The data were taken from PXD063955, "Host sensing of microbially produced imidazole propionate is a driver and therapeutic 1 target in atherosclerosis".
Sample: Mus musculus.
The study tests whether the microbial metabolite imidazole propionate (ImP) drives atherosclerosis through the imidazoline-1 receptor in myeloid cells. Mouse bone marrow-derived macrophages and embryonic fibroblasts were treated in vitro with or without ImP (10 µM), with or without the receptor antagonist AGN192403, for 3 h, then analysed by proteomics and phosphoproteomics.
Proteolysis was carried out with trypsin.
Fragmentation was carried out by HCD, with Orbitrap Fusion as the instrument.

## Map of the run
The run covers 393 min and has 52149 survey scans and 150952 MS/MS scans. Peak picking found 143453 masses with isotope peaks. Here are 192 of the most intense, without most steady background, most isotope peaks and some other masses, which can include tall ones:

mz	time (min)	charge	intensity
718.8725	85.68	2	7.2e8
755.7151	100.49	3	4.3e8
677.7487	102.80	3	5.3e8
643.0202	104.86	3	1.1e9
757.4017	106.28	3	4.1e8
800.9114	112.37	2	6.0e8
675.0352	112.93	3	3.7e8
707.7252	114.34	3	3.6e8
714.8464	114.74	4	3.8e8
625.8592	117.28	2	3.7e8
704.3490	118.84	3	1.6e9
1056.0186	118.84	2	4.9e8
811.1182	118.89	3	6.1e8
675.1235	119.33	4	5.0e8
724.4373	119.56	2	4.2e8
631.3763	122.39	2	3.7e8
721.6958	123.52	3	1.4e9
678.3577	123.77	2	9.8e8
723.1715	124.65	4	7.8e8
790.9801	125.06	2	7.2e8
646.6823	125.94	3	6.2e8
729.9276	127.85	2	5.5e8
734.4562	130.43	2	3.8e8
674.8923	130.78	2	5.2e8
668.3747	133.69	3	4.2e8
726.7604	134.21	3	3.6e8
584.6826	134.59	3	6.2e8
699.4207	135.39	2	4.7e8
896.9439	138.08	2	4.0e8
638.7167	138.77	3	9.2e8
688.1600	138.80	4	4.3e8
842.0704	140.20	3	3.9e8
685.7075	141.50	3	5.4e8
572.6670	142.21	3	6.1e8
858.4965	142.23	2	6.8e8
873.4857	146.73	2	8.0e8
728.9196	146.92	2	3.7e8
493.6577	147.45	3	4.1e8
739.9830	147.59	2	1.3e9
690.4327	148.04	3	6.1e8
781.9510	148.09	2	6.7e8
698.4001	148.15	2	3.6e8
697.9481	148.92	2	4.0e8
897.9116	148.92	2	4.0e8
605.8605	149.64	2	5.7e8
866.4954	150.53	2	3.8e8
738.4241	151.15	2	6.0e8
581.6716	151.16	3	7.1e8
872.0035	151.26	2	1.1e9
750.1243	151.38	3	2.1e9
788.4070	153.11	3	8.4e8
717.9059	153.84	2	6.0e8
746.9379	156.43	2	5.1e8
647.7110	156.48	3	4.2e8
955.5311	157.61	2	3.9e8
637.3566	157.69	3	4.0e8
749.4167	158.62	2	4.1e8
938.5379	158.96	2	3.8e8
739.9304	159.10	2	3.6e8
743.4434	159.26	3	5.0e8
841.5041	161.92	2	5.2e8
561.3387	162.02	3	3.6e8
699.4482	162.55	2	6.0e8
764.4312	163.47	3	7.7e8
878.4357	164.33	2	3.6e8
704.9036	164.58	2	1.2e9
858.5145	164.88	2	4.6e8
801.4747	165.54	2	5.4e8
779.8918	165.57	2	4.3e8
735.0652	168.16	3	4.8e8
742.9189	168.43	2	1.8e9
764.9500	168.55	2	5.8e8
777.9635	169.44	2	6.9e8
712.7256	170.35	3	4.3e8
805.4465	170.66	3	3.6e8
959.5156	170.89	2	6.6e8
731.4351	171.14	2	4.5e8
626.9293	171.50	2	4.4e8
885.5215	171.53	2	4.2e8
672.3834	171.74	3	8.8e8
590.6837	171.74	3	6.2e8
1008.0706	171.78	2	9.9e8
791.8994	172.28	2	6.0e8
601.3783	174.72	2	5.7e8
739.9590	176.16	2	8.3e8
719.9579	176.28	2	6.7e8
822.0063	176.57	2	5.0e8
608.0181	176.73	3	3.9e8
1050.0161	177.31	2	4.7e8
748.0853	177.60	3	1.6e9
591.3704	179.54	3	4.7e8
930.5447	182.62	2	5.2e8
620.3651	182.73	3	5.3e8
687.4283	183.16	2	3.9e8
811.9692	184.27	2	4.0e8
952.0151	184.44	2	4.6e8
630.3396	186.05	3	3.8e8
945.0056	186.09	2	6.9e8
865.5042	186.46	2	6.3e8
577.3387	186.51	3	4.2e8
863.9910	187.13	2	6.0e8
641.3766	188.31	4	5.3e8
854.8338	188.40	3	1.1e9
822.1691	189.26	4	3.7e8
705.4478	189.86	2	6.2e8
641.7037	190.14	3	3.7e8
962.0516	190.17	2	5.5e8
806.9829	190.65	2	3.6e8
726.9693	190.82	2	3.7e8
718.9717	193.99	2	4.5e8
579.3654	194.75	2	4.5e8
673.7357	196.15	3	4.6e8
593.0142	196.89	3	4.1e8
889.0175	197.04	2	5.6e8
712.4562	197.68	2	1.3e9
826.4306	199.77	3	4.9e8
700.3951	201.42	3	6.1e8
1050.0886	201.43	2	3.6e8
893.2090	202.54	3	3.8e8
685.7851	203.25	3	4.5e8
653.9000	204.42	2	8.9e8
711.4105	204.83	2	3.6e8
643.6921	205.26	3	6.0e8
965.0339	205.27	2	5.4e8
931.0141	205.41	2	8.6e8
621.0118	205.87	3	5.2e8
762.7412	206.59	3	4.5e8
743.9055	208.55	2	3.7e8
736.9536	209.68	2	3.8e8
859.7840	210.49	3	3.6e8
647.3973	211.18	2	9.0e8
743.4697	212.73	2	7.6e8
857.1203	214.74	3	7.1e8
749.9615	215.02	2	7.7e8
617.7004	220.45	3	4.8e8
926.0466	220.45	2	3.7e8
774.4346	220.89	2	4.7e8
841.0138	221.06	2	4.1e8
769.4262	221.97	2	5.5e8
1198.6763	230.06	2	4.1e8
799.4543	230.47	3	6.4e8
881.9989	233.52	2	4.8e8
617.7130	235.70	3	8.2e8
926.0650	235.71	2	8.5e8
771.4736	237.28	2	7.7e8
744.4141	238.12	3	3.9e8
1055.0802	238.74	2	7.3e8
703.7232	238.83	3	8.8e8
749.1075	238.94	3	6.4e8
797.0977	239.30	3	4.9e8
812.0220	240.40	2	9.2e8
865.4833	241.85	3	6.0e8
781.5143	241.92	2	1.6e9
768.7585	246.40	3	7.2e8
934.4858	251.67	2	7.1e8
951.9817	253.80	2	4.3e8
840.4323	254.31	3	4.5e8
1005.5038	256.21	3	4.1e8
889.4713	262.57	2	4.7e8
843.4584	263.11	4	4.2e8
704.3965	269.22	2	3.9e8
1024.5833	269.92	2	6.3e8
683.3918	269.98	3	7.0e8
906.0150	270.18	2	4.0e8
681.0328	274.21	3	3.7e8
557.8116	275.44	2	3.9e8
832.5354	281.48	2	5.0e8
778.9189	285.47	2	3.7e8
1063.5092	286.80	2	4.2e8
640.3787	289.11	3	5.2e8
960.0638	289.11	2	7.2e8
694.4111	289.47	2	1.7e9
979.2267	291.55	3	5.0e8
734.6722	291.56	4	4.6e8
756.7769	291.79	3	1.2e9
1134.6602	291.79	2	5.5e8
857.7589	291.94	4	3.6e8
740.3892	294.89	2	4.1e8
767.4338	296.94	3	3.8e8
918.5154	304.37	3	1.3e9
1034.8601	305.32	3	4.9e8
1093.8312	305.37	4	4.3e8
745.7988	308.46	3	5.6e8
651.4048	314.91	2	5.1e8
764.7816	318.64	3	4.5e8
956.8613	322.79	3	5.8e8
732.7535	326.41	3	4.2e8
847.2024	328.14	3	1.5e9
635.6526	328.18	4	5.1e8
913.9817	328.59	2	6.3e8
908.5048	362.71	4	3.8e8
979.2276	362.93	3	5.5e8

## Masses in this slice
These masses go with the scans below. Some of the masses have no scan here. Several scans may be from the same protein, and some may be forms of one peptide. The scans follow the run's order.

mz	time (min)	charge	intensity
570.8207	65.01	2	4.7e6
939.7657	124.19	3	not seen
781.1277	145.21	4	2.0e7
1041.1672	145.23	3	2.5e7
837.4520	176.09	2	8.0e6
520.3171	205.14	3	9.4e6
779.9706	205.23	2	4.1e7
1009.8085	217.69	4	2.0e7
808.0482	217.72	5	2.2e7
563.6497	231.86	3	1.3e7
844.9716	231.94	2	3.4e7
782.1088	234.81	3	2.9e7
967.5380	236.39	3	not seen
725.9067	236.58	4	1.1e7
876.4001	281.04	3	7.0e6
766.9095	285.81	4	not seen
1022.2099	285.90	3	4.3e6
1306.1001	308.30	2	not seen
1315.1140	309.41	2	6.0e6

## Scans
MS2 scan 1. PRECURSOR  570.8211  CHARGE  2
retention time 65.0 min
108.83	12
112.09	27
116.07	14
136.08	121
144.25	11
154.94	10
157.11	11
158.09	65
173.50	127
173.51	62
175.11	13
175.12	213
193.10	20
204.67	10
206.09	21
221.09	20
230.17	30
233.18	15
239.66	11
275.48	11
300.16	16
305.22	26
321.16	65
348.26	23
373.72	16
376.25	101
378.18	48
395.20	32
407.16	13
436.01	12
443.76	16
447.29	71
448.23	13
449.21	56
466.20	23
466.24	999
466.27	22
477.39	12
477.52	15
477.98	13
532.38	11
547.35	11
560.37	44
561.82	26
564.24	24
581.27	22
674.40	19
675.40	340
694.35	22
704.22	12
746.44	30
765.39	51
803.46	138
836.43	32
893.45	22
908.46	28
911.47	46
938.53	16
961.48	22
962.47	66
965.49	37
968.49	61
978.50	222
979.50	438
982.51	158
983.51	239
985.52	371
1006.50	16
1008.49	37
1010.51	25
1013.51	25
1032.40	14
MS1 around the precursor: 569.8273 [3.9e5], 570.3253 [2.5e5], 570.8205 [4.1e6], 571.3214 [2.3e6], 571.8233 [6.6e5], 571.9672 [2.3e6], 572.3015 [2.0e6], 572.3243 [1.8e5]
Annotated peaks:
| m/z | ion |
|---|---|
| 175.12 | y1+ +R |
| 395.20 | y3+ +GY |
| 466.24 | y4+ +A |
| 581.27 | y5+ +D |
| 694.35 | y6+ +I |
| 765.39 | y7+ +A |
| 376.25 | b1+ +[TMTpro]-A |
| 447.29 | b2+ +A |
| 560.37 | b3+ +I |
| 675.40 | b4+ +D |
| 746.44 | b5+ +A |
| 803.46 | b6+ +G |
| 157.11 | y1-H2O+ |
| 158.09 | y1-NH3+ |
| 321.16 | y2-NH3+ |
| 378.18 | y3-NH3+ |
| 448.23 | y4-H2O+ |
| 449.21 | y4-NH3+ |
| 564.24 | y5-NH3+ |
| 348.26 | a1+ |
| 532.38 | a3+ |
| 561.82 | prec-H2O++ |
| 193.10 | int. GY-CO |
| 221.09 | int. GY |
| 300.16 | int. AID |
| 407.16 | int. DAGY |
| 112.09 | imm. R-NH3 |
| 136.08 | imm. Y |
| 305.22 | whole tag |
Shortlist:
- [TMTpro]-AAIDAGYR [almost certain, 99%]
Source protein: Aldose reductase-related protein 2 (Akr1b8, P45377) (or a close relative)

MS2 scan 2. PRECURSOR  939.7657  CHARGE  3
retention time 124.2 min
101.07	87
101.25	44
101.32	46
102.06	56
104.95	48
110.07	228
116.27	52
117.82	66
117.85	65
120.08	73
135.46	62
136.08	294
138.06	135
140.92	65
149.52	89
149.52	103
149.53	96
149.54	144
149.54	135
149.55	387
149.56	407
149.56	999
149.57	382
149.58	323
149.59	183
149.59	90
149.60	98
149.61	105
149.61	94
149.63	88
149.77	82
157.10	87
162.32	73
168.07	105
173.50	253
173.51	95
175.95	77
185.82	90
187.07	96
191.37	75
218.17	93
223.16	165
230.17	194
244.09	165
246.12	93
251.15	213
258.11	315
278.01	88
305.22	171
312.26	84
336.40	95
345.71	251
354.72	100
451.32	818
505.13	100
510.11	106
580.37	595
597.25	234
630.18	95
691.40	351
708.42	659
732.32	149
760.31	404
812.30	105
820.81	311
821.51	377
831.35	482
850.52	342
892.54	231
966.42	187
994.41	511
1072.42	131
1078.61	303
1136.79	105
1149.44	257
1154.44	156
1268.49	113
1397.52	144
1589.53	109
Annotated peaks:
| m/z | ion |
|---|---|
| 451.32 | y1+ +K[TMTpro] |
| 580.37 | y2+ +E |
| 708.42 | y3+ +Q |
| 354.72 | y3++ |
| 821.51 | y4+ +I |
| 892.54 | y5+ +A |
| 1078.61 | y7+ +GE |
| 251.15 | b2+ +HI |
| 597.25 | b5+ +DC[Carbamidomethyl]A |
| 760.31 | b6+ +Y |
| 831.35 | b7+ +A |
| 994.41 | b8+ +Y |
| 1154.44 | b9+ +C[Carbamidomethyl] |
| 1268.49 | b10+ +N |
| 1397.52 | b11+ +E |
| 820.81 | b13++ +NE |
| 691.40 | y3-NH3+ |
| 345.71 | y3-H2O++ |
| 812.30 | b13-NH3++ |
| 223.16 | a2+ |
| 732.32 | a6+ |
| 966.42 | a8+ |
| 157.10 | int. VG |
| 187.07 | int. GE |
| 244.09 | int. NE |
| 258.11 | int. QE |
| 101.07 | imm. Q |
| 102.06 | imm. E |
| 110.07 | imm. H |
| 136.08 | imm. Y |
| 305.22 | whole tag |
Shortlist:
- HIDC[Carbamidomethyl]AYAYC[Carbamidomethyl]NENEVGEAIQEK[TMTpro] [almost certain, 99%]
Source protein: Aldose reductase-related protein 2 (Akr1b8, P45377)

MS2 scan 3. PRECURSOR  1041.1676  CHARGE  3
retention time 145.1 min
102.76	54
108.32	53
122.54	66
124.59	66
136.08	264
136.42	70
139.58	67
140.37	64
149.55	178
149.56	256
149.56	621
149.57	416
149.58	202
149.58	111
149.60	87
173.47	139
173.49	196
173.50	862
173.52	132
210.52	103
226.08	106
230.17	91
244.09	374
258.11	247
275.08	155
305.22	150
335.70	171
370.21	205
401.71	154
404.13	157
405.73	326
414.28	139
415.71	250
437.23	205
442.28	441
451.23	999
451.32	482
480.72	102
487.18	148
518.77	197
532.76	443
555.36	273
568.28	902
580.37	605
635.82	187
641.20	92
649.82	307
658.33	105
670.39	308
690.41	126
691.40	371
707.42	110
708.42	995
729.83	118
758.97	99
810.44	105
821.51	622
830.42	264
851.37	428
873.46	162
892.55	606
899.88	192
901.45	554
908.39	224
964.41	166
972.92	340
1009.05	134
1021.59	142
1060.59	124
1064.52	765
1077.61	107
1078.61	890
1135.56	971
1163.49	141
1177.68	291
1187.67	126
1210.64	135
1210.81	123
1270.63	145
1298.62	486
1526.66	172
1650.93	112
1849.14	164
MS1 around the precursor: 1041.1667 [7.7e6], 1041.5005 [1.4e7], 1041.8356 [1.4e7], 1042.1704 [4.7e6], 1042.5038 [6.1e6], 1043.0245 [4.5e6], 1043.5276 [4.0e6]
Against scan 2, this peptide measures about 304.21 Da heavier. Shared peaks include that scan's y1+, y2+, y3+, y4+, y5+ and y7+. Shifted by that mass: that scan's b2+ to 555.36, b5+ to 901.45, b6+ to 1064.52, b7+ to 1135.56, b8+ to 1298.62.
Annotated peaks:
| m/z | ion |
|---|---|
| 451.32 | y1+ +K[TMTpro] |
| 580.37 | y2+ +E |
| 708.42 | y3+ +Q |
| 821.51 | y4+ +I |
| 892.55 | y5+ +A |
| 1021.59 | y6+ +E |
| 1078.61 | y7+ +G |
| 1177.68 | y8+ +V |
| 442.28 | b1+ +[TMTpro]-H |
| 555.36 | b2+ +I |
| 670.39 | b3+ +D |
| 335.70 | b3++ |
| 830.42 | b4+ +C[Carbamidomethyl] |
| 415.71 | b4++ |
| 901.45 | b5+ +A |
| 451.23 | b5++ |
| 1064.52 | b6+ +Y |
| 532.76 | b6++ |
| 1135.56 | b7+ +A |
| 568.28 | b7++ |
| 1298.62 | b8+ +Y |
| 649.82 | b8++ |
| 729.83 | b9++ +C[Carbamidomethyl] |
| 851.37 | b11++ +NE |
| 908.39 | b12++ +N |
| 972.92 | b13++ +E |
| 690.41 | y3-H2O+ |
| 691.40 | y3-NH3+ |
| 899.88 | b12-NH3++ |
| 964.41 | b13-NH3++ |
| 414.28 | a1+ |
| 873.46 | a5+ |
| 1270.63 | a8+ |
| 226.08 | int. NE-H2O |
| 244.09 | int. NE |
| 258.11 | int. QE |
| 275.08 | int. C[Carbamidomethyl]N |
| 404.13 | int. C[Carbamidomethyl]NE |
| 487.18 | int. NENE |
| 136.08 | imm. Y |
| 305.22 | whole tag |
Shortlist:
- [TMTpro]-HIDC[Carbamidomethyl]AYAYC[Carbamidomethyl]NENEVGEAIQEK[TMTpro] [almost certain, 99%]
Source protein: Aldose reductase-related protein 2 (Akr1b8, P45377)

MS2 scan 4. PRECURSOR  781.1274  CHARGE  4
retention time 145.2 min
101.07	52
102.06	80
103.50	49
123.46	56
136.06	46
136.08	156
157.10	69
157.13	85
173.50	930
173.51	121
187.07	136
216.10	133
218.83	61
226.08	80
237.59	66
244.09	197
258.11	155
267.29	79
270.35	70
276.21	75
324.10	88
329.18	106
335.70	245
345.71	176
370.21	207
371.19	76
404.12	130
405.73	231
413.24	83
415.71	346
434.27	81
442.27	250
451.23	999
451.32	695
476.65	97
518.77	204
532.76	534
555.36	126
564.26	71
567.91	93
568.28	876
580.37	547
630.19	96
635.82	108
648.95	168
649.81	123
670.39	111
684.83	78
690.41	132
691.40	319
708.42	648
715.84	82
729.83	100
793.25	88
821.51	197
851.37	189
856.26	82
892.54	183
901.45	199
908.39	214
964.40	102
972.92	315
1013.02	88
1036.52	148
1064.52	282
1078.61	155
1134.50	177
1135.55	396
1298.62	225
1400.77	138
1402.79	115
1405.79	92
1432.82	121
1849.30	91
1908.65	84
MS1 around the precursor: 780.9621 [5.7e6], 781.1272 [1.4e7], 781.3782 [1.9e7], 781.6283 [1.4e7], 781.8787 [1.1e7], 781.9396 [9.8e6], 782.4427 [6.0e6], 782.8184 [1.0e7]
Same neutral mass as scan 3, at another charge and at about the same time. The peaks in common include scan 3's b12++, b13++, y1+, y2+, y3+, y4+, y5+ and y7+.
Annotated peaks:
| m/z | ion |
|---|---|
| 451.32 | y1+ +K[TMTpro] |
| 580.37 | y2+ +E |
| 708.42 | y3+ +Q |
| 821.51 | y4+ +I |
| 892.54 | y5+ +A |
| 1078.61 | y7+ +GE |
| 442.27 | b1+ +[TMTpro]-H |
| 555.36 | b2+ +I |
| 670.39 | b3+ +D |
| 335.70 | b3++ |
| 415.71 | b4++ +C[Carbamidomethyl] |
| 901.45 | b5+ +A |
| 451.23 | b5++ |
| 1064.52 | b6+ +Y |
| 532.76 | b6++ |
| 1135.55 | b7+ +A |
| 568.28 | b7++ |
| 1298.62 | b8+ +Y |
| 649.81 | b8++ |
| 729.83 | b9++ +C[Carbamidomethyl] |
| 851.37 | b11++ +NE |
| 908.39 | b12++ +N |
| 972.92 | b13++ +E |
| 690.41 | y3-H2O+ |
| 691.40 | y3-NH3+ |
| 345.71 | y3-H2O++ |
| 964.40 | b13-NH3++ |
| 1036.52 | a6+ |
| 157.10 | int. VG |
| 187.07 | int. GE |
| 216.10 | int. NE-CO |
| 226.08 | int. NE-H2O |
| 244.09 | int. NE |
| 258.11 | int. QE |
| 324.10 | int. YC[Carbamidomethyl] |
| 371.19 | int. IQE |
| 404.12 | int. C[Carbamidomethyl]NE |
| 101.07 | imm. Q |
| 102.06 | imm. E |
| 136.08 | imm. Y |
Shortlist:
- [TMTpro]-HIDC[Carbamidomethyl]AYAYC[Carbamidomethyl]NENEVGEAIQEK[TMTpro] [almost certain, 99%]
Source protein: Aldose reductase-related protein 2 (Akr1b8, P45377)

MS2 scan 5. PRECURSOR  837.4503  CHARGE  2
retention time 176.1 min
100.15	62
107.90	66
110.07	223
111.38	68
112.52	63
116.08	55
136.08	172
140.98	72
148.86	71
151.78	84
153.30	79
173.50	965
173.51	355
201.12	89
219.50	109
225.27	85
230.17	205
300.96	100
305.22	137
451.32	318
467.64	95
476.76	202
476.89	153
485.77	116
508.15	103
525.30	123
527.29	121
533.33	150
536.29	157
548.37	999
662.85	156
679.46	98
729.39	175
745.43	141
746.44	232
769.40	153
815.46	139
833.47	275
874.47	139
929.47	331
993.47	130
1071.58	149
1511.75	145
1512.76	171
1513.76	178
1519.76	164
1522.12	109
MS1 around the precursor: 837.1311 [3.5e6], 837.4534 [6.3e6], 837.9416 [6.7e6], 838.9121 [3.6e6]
Annotated peaks:
| m/z | ion |
|---|---|
| 451.32 | y1+ +K[TMTpro] |
| 745.43 | y3+ +YM |
| 874.47 | y4+ +E |
| 525.30 | b2+ +[TMTpro]-GY |
| 729.39 | b4+ +GF |
| 929.47 | b6+ +AE |
| 136.08 | imm. Y |
| 305.22 | whole tag |
Shortlist:
- [TMTpro]-GYGFAEYMK[TMTpro] [almost certain, 99%]
Source protein: Ribonucleoprotein PTB-binding 1 (Raver1, Q9CW46)

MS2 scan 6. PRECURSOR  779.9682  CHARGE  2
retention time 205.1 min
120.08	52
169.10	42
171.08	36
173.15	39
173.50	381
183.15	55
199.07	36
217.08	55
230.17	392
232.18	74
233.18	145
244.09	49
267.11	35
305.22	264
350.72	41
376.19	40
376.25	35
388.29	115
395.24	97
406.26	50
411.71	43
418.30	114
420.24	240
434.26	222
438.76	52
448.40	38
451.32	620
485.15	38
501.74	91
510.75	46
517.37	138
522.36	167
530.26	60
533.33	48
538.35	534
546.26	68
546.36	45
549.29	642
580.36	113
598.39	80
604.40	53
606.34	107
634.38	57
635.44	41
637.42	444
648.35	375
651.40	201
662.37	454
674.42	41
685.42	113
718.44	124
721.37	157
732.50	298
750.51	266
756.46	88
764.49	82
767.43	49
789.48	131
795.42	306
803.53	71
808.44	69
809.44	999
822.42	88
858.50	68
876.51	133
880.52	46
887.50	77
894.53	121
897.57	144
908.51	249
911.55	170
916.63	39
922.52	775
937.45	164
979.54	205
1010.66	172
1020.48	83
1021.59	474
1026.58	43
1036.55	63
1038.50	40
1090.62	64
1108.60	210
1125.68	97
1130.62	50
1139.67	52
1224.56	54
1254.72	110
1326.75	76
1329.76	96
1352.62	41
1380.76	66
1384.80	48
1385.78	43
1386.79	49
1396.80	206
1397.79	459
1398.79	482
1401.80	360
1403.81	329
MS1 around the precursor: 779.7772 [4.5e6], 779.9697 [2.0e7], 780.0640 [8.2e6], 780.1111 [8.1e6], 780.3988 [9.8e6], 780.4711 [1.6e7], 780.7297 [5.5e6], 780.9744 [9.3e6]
Annotated peaks:
| m/z | ion |
|---|---|
| 451.32 | y1+ +K[TMTpro] |
| 538.35 | y2+ +S |
| 637.42 | y3+ +V |
| 750.51 | y4+ +I |
| 897.57 | y5+ +F |
| 1010.66 | y6+ +L |
| 1125.68 | y7+ +D |
| 434.26 | b1+ +[TMTpro]-E |
| 549.29 | b2+ +D |
| 662.37 | b3+ +L |
| 809.44 | b4+ +F |
| 922.52 | b5+ +I |
| 1021.59 | b6+ +V |
| 732.50 | y4-H2O+ |
| 1090.62 | b7-H2O+ |
| 406.26 | a1+ |
| 634.38 | a3+ |
| 894.53 | a5+ |
| 376.19 | int. DLF |
| 120.08 | imm. F |
| 305.22 | whole tag |
Shortlist:
- [TMTpro]-EDLFIVSK[TMTpro] [almost certain, 99%]
Source protein: Aldose reductase-related protein 2 (Akr1b8, P45377) (or a close relative)
Further peaks fit a co-eluting peptide: [TMTpro]-ETADTDTADQVMASFK[TMTpro] (3+), giving y2+ 598.39, b3+ 606.34, y3+ 685.42, b4+ 721.37, y4+ 756.46, b5+ 822.42, y5+ 887.50, b6+ 937.45, b7+ 1038.50, b9+ 1224.56, b10+ 1352.62

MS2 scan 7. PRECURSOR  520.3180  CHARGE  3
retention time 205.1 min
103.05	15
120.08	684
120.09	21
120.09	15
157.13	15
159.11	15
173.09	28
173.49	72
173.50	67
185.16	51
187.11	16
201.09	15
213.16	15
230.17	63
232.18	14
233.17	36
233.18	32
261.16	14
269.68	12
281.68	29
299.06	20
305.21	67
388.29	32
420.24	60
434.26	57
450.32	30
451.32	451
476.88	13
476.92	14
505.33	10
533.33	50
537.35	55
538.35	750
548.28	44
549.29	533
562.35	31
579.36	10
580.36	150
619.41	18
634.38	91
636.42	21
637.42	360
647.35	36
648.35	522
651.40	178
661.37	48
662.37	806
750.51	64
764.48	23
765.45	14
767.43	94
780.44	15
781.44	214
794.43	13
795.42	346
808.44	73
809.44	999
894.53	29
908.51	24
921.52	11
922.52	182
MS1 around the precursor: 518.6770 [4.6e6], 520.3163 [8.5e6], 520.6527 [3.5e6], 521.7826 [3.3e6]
The same neutral mass as scan 6, in a different charge state and at about the same time. The peaks in common include scan 6's b2+, b3+, b4+, b5+, y1+, y2+, y3+ and y4+.
Annotated peaks:
| m/z | ion |
|---|---|
| 451.32 | y1+ +K[TMTpro] |
| 538.35 | y2+ +S |
| 269.68 | y2++ |
| 637.42 | y3+ +V |
| 750.51 | y4+ +I |
| 434.26 | b1+ +[TMTpro]-E |
| 549.29 | b2+ +D |
| 662.37 | b3+ +L |
| 809.44 | b4+ +F |
| 922.52 | b5+ +I |
| 619.41 | y3-H2O+ |
| 634.38 | a3+ |
| 781.44 | a4+ |
| 894.53 | a5+ |
| 159.11 | int. VS-CO |
| 185.16 | int. IV-CO |
| 187.11 | int. VS |
| 213.16 | int. IV |
| 233.17 | int. LF-CO |
| 261.16 | int. LF |
| 120.08 | imm. F |
| 305.21 | whole tag |
Shortlist:
- [TMTpro]-EDLFIVSK[TMTpro] [almost certain, 99%]
Source protein: Aldose reductase-related protein 2 (Akr1b8, P45377) (or a close relative)

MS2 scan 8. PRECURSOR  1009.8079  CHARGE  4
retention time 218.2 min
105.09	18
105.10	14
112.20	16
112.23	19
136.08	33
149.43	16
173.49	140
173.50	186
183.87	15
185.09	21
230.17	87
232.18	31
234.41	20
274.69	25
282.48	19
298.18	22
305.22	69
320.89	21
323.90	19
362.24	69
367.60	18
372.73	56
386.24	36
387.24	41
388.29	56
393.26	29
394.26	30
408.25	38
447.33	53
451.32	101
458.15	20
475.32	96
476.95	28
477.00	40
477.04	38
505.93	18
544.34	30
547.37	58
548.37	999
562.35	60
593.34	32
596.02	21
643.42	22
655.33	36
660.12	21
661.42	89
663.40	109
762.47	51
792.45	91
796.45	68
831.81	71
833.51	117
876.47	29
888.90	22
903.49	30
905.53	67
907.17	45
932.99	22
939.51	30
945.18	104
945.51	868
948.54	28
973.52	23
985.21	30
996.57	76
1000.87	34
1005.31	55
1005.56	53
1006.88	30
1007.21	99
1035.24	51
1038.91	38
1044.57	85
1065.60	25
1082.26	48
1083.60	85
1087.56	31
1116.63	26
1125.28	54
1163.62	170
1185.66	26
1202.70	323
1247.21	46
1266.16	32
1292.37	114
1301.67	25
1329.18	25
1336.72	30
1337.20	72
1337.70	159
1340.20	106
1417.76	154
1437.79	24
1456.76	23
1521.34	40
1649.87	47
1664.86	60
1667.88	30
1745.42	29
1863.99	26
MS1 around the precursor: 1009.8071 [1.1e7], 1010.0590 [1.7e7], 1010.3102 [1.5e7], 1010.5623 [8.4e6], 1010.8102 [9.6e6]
Annotated peaks:
| m/z | ion |
|---|---|
| 451.32 | y1+ +K[TMTpro] |
| 548.37 | y2+ +P |
| 274.69 | y2++ |
| 663.40 | y3+ +D |
| 792.45 | y4+ +E |
| 905.53 | y5+ +L |
| 1202.70 | y8+ +PSL |
| 796.45 | y16+++ |
| 985.21 | y22+++ |
| 362.24 | b1+ +[TMTpro]-G |
| 475.32 | b2+ +I |
| 562.35 | b3+ +S |
| 661.42 | b4+ +V |
| 762.47 | b5+ +T |
| 833.51 | b6+ +A |
| 996.57 | b7+ +Y |
| 1083.60 | b8+ +S |
| 1437.79 | b12+ |
| 1649.87 | b14+ +PD |
| 903.49 | b15++ +R |
| 1247.21 | b19++ |
| 831.81 | b19+++ |
| 907.17 | b21+++ +PE |
| 1417.76 | b22++ +D |
| 945.51 | b22+++ |
| 1006.88 | b24+++ +PS |
| 1044.57 | b25+++ +L |
| 1082.26 | b26+++ +L |
| 1125.28 | b27+++ +E |
| 1163.62 | b28+++ +D |
| 593.34 | y8-NH3++ |
| 544.34 | b3-H2O+ |
| 643.42 | b4-H2O+ |
| 1065.60 | b8-H2O+ |
| 447.33 | a2+ |
| 1005.31 | prec-H2O++++ |
| 1005.56 | prec-NH3++++ |
| 185.09 | int. SP |
| 298.18 | int. SPL |
| 655.33 | int. PSLLED |
| 136.08 | imm. Y |
| 305.22 | whole tag |
| 1007.21 | b24+++ 13C |
Shortlist:
- [TMTpro]-GISVTAYSPLGSPDRPSAK[TMTpro]PEDPSLLEDPK[TMTpro] [almost certain, 99%]
Source protein: Aldose reductase-related protein 2 (Akr1b8, P45377)

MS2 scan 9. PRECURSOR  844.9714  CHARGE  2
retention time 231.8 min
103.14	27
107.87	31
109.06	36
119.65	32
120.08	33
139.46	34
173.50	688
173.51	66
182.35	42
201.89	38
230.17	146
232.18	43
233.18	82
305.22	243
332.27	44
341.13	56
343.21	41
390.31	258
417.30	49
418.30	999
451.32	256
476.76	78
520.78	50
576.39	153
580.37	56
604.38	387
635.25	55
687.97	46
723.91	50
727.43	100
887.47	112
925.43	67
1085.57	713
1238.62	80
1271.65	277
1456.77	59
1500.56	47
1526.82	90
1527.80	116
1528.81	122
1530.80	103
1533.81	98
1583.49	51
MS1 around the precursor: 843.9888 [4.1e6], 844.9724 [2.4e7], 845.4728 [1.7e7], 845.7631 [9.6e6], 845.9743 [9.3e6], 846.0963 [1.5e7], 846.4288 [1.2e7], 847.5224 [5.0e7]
Annotated peaks:
| m/z | ion |
|---|---|
| 451.32 | y1+ +K[TMTpro] |
| 580.37 | y2+ +E |
| 727.43 | y3+ +F |
| 887.47 | y4+ +C[Carbamidomethyl] |
| 1085.57 | y6+ +PT |
| 1271.65 | y7+ +W |
| 418.30 | b1+ +[TMTpro]-L |
| 604.38 | b2+ +W |
| 1238.62 | b7+ |
| 390.31 | a1+ |
| 576.39 | a2+ |
| 635.25 | int. PTC[Carbamidomethyl]FE |
| 120.08 | imm. F |
| 305.22 | whole tag |
Shortlist:
- [TMTpro]-LWPTC[Carbamidomethyl]FEK[TMTpro] [almost certain, 99%]
Source protein: Aldose reductase-related protein 2 (Akr1b8, P45377)

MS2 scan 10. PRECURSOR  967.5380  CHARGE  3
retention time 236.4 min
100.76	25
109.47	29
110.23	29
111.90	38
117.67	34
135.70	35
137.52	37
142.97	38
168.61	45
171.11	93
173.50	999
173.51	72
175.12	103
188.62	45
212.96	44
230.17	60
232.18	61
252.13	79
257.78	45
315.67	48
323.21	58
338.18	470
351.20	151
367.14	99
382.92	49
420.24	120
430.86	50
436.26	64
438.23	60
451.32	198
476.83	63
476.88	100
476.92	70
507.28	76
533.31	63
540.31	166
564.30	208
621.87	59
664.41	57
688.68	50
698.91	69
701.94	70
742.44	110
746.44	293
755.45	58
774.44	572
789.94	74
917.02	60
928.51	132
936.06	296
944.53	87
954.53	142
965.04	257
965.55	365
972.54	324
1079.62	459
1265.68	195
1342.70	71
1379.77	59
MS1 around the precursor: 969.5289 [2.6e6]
Annotated peaks:
| m/z | ion |
|---|---|
| 175.12 | y1+ +R |
| 338.18 | y2+ +Y |
| 1079.62 | y6+ |
| 540.31 | y6++ |
| 1265.68 | y8+ +GE |
| 789.94 | y11++ +SLL |
| 965.04 | y15++ |
| 420.24 | b1+ +[TMTpro]-D |
| 507.28 | b2+ +S |
| 564.30 | b3+ +G |
| 774.44 | b5+ +PL |
| 972.54 | b7+ +PT |
| 965.55 | y5-NH3+ |
| 954.53 | b7-H2O+ |
| 746.44 | a5+ |
| 944.53 | a7+ |
| 171.11 | int. LG |
| 252.13 | int. PPG |
| 351.20 | int. PPGV |
| 438.23 | int. PPGVS |
Shortlist:
- [TMTpro]-DSGPLPTPPGVSLLGEPPK[TMTpro]DYR [almost certain, 99%]
Source protein: Ribonucleoprotein PTB-binding 1 (Raver1, Q9CW46)

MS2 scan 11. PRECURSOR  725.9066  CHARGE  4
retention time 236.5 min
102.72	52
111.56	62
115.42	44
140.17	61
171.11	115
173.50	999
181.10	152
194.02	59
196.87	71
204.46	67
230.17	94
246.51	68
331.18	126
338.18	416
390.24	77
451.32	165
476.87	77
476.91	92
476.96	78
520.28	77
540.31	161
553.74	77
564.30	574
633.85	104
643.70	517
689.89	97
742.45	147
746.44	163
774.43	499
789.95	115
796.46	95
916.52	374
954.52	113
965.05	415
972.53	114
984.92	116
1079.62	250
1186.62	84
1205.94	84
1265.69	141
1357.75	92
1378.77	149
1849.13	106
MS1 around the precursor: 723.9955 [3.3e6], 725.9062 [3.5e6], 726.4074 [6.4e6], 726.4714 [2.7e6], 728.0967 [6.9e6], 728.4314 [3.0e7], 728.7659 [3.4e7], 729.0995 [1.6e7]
The same neutral mass as scan 10, at another charge and at about the same time. The peaks in common include that scan's b5+, b7+, y2+, y6+, y6++, y8+, y11++ and y15++.
Annotated peaks:
| m/z | ion |
|---|---|
| 338.18 | y2+ +YR |
| 1079.62 | y6+ |
| 540.31 | y6++ |
| 1265.69 | y8+ +GE |
| 1378.77 | y9+ +L |
| 689.89 | y9++ |
| 789.95 | y11++ +SL |
| 916.52 | y14++ +PGV |
| 965.05 | y15++ +P |
| 643.70 | y15+++ |
| 564.30 | b3+ +[TMTpro]-DSG |
| 774.43 | b5+ +PL |
| 972.53 | b7+ +PT |
| 954.52 | b7-H2O+ |
| 746.44 | a5+ |
| 171.11 | int. LG |
| 742.45 | int. PPK[TMTpro]D |
Shortlist:
- [TMTpro]-DSGPLPTPPGVSLLGEPPK[TMTpro]DYR [highly likely, 90%]
Source protein: Ribonucleoprotein PTB-binding 1 (Raver1, Q9CW46)

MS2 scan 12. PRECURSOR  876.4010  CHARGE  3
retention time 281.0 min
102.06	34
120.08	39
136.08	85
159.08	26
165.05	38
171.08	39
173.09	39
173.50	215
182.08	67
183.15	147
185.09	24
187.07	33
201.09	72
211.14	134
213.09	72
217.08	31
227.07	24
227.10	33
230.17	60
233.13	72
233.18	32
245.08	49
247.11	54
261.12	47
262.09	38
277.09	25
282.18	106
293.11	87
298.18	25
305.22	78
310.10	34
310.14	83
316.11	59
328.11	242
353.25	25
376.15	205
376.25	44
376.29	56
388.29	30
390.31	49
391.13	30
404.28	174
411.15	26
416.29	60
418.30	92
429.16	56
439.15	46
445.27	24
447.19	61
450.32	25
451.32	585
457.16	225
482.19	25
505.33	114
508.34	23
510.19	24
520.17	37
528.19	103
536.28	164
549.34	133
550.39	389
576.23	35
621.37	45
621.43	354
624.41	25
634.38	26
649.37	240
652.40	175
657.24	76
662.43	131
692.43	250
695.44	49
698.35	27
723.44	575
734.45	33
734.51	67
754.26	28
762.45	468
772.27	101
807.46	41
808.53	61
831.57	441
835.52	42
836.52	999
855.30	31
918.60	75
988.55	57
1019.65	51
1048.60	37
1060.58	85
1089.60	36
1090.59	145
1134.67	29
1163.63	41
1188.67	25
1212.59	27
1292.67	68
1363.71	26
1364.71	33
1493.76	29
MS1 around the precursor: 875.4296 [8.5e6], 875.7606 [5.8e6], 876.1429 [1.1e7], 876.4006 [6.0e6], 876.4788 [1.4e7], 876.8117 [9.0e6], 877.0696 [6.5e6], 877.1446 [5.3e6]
Annotated peaks:
| m/z | ion |
|---|---|
| 182.08 | y1+ +Y |
| 376.25 | b1+ +[TMTpro]-A |
| 536.28 | b2+ +C[Carbamidomethyl] |
| 649.37 | b3+ +L |
| 762.45 | b4+ +L |
| 988.55 | b6+ +PE |
| 1089.60 | b7+ +T |
| 1188.67 | b8+ +V |
| 293.11 | y2-H2O+ |
| 621.37 | a3+ |
| 734.45 | a4+ |
| 102.06 | imm. E |
| 136.08 | imm. Y |
| 305.22 | whole tag |
Shortlist:
- [TMTpro]-AC[Carbamidomethyl]LLPETVNM[Oxidation]EEYPYDAEY [highly likely, 90%]
Source protein: Aldose reductase-related protein 2 (Akr1b8, P45377)
Further peaks fit a co-eluting peptide: [TMTpro]-VTFALPDDEAEDTSPLAVK[TMTpro] (3+), giving y1+ 451.32, b2+ 505.33, y2+ 550.39, y3+ 621.43, b3+ 652.40, b4+ 723.44, y4+ 734.51, y5+ 831.57, b5+ 836.52, y6+ 918.60, y7+ 1019.65, b7+ 1048.60, y8+ 1134.67, b8+ 1163.63, b9+ 1292.67, b10+ 1363.71

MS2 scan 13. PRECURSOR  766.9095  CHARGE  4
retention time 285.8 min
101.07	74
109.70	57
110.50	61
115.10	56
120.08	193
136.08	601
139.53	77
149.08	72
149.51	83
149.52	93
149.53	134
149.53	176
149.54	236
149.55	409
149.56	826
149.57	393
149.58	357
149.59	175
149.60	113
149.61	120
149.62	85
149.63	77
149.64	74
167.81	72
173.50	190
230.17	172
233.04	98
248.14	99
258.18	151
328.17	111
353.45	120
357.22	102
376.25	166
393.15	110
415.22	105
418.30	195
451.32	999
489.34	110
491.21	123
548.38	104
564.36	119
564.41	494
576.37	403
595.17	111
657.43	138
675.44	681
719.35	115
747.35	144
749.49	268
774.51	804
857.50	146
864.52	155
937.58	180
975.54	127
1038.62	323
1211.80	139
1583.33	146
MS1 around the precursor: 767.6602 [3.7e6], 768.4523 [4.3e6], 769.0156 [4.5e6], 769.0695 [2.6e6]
Annotated peaks:
| m/z | ion |
|---|---|
| 451.32 | y1+ +K[TMTpro] |
| 564.41 | y2+ +L |
| 749.49 | y4+ +GQ |
| 864.52 | y5+ +D |
| 376.25 | b1+ +[TMTpro]-A |
| 489.34 | b2+ +L |
| 576.37 | b3+ +S |
| 675.44 | b4+ +V |
| 774.51 | b5+ +V |
| 937.58 | b6+ +Y |
| 1038.62 | b7+ +T |
| 657.43 | b4-H2O+ |
| 548.38 | a3+ |
| 747.35 | int. PTFC[Carbamidomethyl]QL |
| 101.07 | imm. Q |
| 120.08 | imm. F |
| 136.08 | imm. Y |
Shortlist:
- [TMTpro]-ALSVVYTPTFC[Carbamidomethyl]QLAC[Carbamidomethyl]GQDGQLK[TMTpro] [almost certain, 99%]
Source protein: Ribonucleoprotein PTB-binding 1 (Raver1, Q9CW46)

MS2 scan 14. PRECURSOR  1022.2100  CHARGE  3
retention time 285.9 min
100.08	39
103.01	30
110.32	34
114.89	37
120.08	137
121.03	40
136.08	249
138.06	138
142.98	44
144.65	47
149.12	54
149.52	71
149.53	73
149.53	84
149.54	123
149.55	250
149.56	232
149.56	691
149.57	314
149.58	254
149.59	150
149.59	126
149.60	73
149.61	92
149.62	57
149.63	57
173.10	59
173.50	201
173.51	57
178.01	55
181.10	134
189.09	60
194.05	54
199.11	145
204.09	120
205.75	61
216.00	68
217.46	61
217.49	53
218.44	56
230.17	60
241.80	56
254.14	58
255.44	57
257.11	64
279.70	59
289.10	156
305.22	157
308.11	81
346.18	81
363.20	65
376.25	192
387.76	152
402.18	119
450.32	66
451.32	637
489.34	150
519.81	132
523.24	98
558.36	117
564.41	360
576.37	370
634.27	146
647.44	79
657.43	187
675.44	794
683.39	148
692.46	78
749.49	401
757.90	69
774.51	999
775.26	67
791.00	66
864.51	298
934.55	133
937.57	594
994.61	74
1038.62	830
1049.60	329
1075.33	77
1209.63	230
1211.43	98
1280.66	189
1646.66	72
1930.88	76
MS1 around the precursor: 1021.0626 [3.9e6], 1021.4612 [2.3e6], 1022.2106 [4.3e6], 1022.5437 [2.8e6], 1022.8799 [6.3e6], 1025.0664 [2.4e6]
Same neutral mass as scan 13, at another charge and at about the same time. Shared peaks include scan 13's b4+, b5+, b6+, b7+, y1+, y2+, y4+ and y5+.
Annotated peaks:
| m/z | ion |
|---|---|
| 451.32 | y1+ +K[TMTpro] |
| 564.41 | y2+ +L |
| 692.46 | y3+ +Q |
| 749.49 | y4+ +G |
| 864.51 | y5+ +D |
| 1049.60 | y7+ +GQ |
| 1209.63 | y8+ +C[Carbamidomethyl] |
| 1280.66 | y9+ +A |
| 376.25 | b1+ +[TMTpro]-A |
| 489.34 | b2+ +L |
| 576.37 | b3+ +S |
| 675.44 | b4+ +V |
| 774.51 | b5+ +V |
| 937.57 | b6+ +Y |
| 1038.62 | b7+ +T |
| 558.36 | b3-H2O+ |
| 657.43 | b4-H2O+ |
| 647.44 | a4+ |
| 181.10 | int. TP-H2O |
| 199.11 | int. TP |
| 289.10 | int. C[Carbamidomethyl]Q |
| 308.11 | int. FC[Carbamidomethyl] |
| 346.18 | int. PTF |
| 402.18 | int. C[Carbamidomethyl]QL |
| 634.27 | int. PTFC[Carbamidomethyl]Q |
| 120.08 | imm. F |
| 136.08 | imm. Y |
| 305.22 | whole tag |
Shortlist:
- [TMTpro]-ALSVVYTPTFC[Carbamidomethyl]QLAC[Carbamidomethyl]GQDGQLK[TMTpro] [almost certain, 99%]
Source protein: Ribonucleoprotein PTB-binding 1 (Raver1, Q9CW46)

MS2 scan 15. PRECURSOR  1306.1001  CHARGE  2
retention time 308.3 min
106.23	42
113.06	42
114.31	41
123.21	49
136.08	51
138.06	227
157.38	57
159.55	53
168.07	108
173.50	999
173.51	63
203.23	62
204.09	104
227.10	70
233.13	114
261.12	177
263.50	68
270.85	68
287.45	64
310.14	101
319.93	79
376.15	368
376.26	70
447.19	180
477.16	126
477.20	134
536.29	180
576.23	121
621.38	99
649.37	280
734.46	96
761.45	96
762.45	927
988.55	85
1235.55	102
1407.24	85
Against scan 12, this peptide measures about 16.00 Da lighter. Recurring here: that scan's b1+, b2+, b3+, b4+ and b6+.
Annotated peaks:
| m/z | ion |
|---|---|
| 376.26 | b1+ +[TMTpro]-A |
| 536.29 | b2+ +C[Carbamidomethyl] |
| 649.37 | b3+ +L |
| 762.45 | b4+ +L |
| 988.55 | b6+ +PE |
| 621.38 | a3+ |
| 734.46 | a4+ |
| 376.15 | int. PYD |
| 447.19 | int. PYDA |
| 576.23 | int. PYDAE |
| 136.08 | imm. Y |
Shortlist:
- [TMTpro]-AC[Carbamidomethyl]LLPETVNMEEYPYDAEY [highly likely, 90%]
Source protein: Aldose reductase-related protein 2 (Akr1b8, P45377)

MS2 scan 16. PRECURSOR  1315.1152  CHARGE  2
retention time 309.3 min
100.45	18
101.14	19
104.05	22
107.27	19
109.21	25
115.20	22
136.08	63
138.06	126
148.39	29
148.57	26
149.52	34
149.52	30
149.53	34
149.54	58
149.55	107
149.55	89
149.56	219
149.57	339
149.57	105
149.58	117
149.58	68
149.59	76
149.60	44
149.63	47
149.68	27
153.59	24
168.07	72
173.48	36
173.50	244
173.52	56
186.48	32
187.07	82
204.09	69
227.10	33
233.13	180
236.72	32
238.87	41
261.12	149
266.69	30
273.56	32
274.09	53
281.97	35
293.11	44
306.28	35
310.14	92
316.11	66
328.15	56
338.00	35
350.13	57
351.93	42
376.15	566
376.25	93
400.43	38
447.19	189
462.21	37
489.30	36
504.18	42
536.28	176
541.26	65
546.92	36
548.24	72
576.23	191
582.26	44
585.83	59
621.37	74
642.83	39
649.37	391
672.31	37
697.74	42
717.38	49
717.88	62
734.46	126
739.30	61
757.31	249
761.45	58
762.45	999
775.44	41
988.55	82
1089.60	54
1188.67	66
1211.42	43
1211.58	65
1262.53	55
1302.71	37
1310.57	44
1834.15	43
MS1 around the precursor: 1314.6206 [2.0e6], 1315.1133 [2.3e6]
Annotated peaks:
| m/z | ion |
|---|---|
| 757.31 | y6+ |
| 376.25 | b1+ +[TMTpro]-A |
| 536.28 | b2+ +C[Carbamidomethyl] |
| 649.37 | b3+ +L |
| 762.45 | b4+ +L |
| 988.55 | b6+ +PE |
| 1089.60 | b7+ +T |
| 1188.67 | b8+ +V |
| 1302.71 | b9+ +N |
| 293.11 | y2-H2O+ |
| 739.30 | y6-H2O+ |
| 621.37 | a3+ |
| 734.46 | a4+ |
| 310.14 | int. PET-H2O |
| 316.11 | int. DAE |
| 328.15 | int. PET |
| 350.13 | int. YDA |
| 376.15 | int. PYD |
| 447.19 | int. PYDA |
| 462.21 | int. TVNM[Oxidation] |
| 541.26 | int. PETVN |
| 576.23 | int. PYDAE |
| 104.05 | imm. M |
| 136.08 | imm. Y |
Shortlist:
- [TMTpro]-AC[Carbamidomethyl]LLPETVNM[Oxidation]EEYPYDAEY picked at isotope +2 [highly likely, 90%]
Source protein: Aldose reductase-related protein 2 (Akr1b8, P45377)

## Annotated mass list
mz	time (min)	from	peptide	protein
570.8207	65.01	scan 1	[TMTpro]-AAIDAGYR	Akr1b8 (or a close relative)
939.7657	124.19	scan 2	HIDC[Carbamidomethyl]AYAYC[Carbamidomethyl]NENEVGEAIQEK[TMTpro]	Akr1b8
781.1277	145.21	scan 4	[TMTpro]-HIDC[Carbamidomethyl]AYAYC[Carbamidomethyl]NENEVGEAIQEK[TMTpro]	Akr1b8
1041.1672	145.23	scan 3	[TMTpro]-HIDC[Carbamidomethyl]AYAYC[Carbamidomethyl]NENEVGEAIQEK[TMTpro]	Akr1b8
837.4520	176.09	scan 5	[TMTpro]-GYGFAEYMK[TMTpro]	Raver1
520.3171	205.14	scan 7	[TMTpro]-EDLFIVSK[TMTpro]	Akr1b8 (or a close relative)
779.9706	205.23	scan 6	[TMTpro]-EDLFIVSK[TMTpro]	Akr1b8 (or a close relative)
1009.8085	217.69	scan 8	[TMTpro]-GISVTAYSPLGSPDRPSAK[TMTpro]PEDPSLLEDPK[TMTpro]	Akr1b8
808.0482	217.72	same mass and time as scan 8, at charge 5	[TMTpro]-GISVTAYSPLGSPDRPSAK[TMTpro]PEDPSLLEDPK[TMTpro]	Akr1b8
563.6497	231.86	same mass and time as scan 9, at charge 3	[TMTpro]-LWPTC[Carbamidomethyl]FEK[TMTpro]	Akr1b8
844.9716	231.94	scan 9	[TMTpro]-LWPTC[Carbamidomethyl]FEK[TMTpro]	Akr1b8
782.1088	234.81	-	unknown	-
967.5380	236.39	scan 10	[TMTpro]-DSGPLPTPPGVSLLGEPPK[TMTpro]DYR	Raver1
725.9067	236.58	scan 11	[TMTpro]-DSGPLPTPPGVSLLGEPPK[TMTpro]DYR	Raver1
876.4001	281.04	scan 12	[TMTpro]-AC[Carbamidomethyl]LLPETVNM[Oxidation]EEYPYDAEY	Akr1b8
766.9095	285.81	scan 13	[TMTpro]-ALSVVYTPTFC[Carbamidomethyl]QLAC[Carbamidomethyl]GQDGQLK[TMTpro]	Raver1
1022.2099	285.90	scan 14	[TMTpro]-ALSVVYTPTFC[Carbamidomethyl]QLAC[Carbamidomethyl]GQDGQLK[TMTpro]	Raver1
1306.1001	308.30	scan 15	[TMTpro]-AC[Carbamidomethyl]LLPETVNMEEYPYDAEY	Akr1b8
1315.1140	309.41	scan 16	[TMTpro]-AC[Carbamidomethyl]LLPETVNM[Oxidation]EEYPYDAEY picked at isotope +2	Akr1b8

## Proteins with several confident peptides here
- Scans 1, 2, 3, 4, 6, 7, 8, 9, 12, 15 and 16: 6 peptides of Aldose reductase-related protein 2 (Akr1b8, P45377). These scans cover residues 34-62, 71-86, 204-233 and 298-316 of its 316 residues. 2 of the peptides could also come from a close relative.
- Scans 5, 10, 11, 13 and 14: 3 peptides of Ribonucleoprotein PTB-binding 1 (Raver1, Q9CW46). These scans cover residues 174-182, 241-262 and 488-509 of its 748 residues.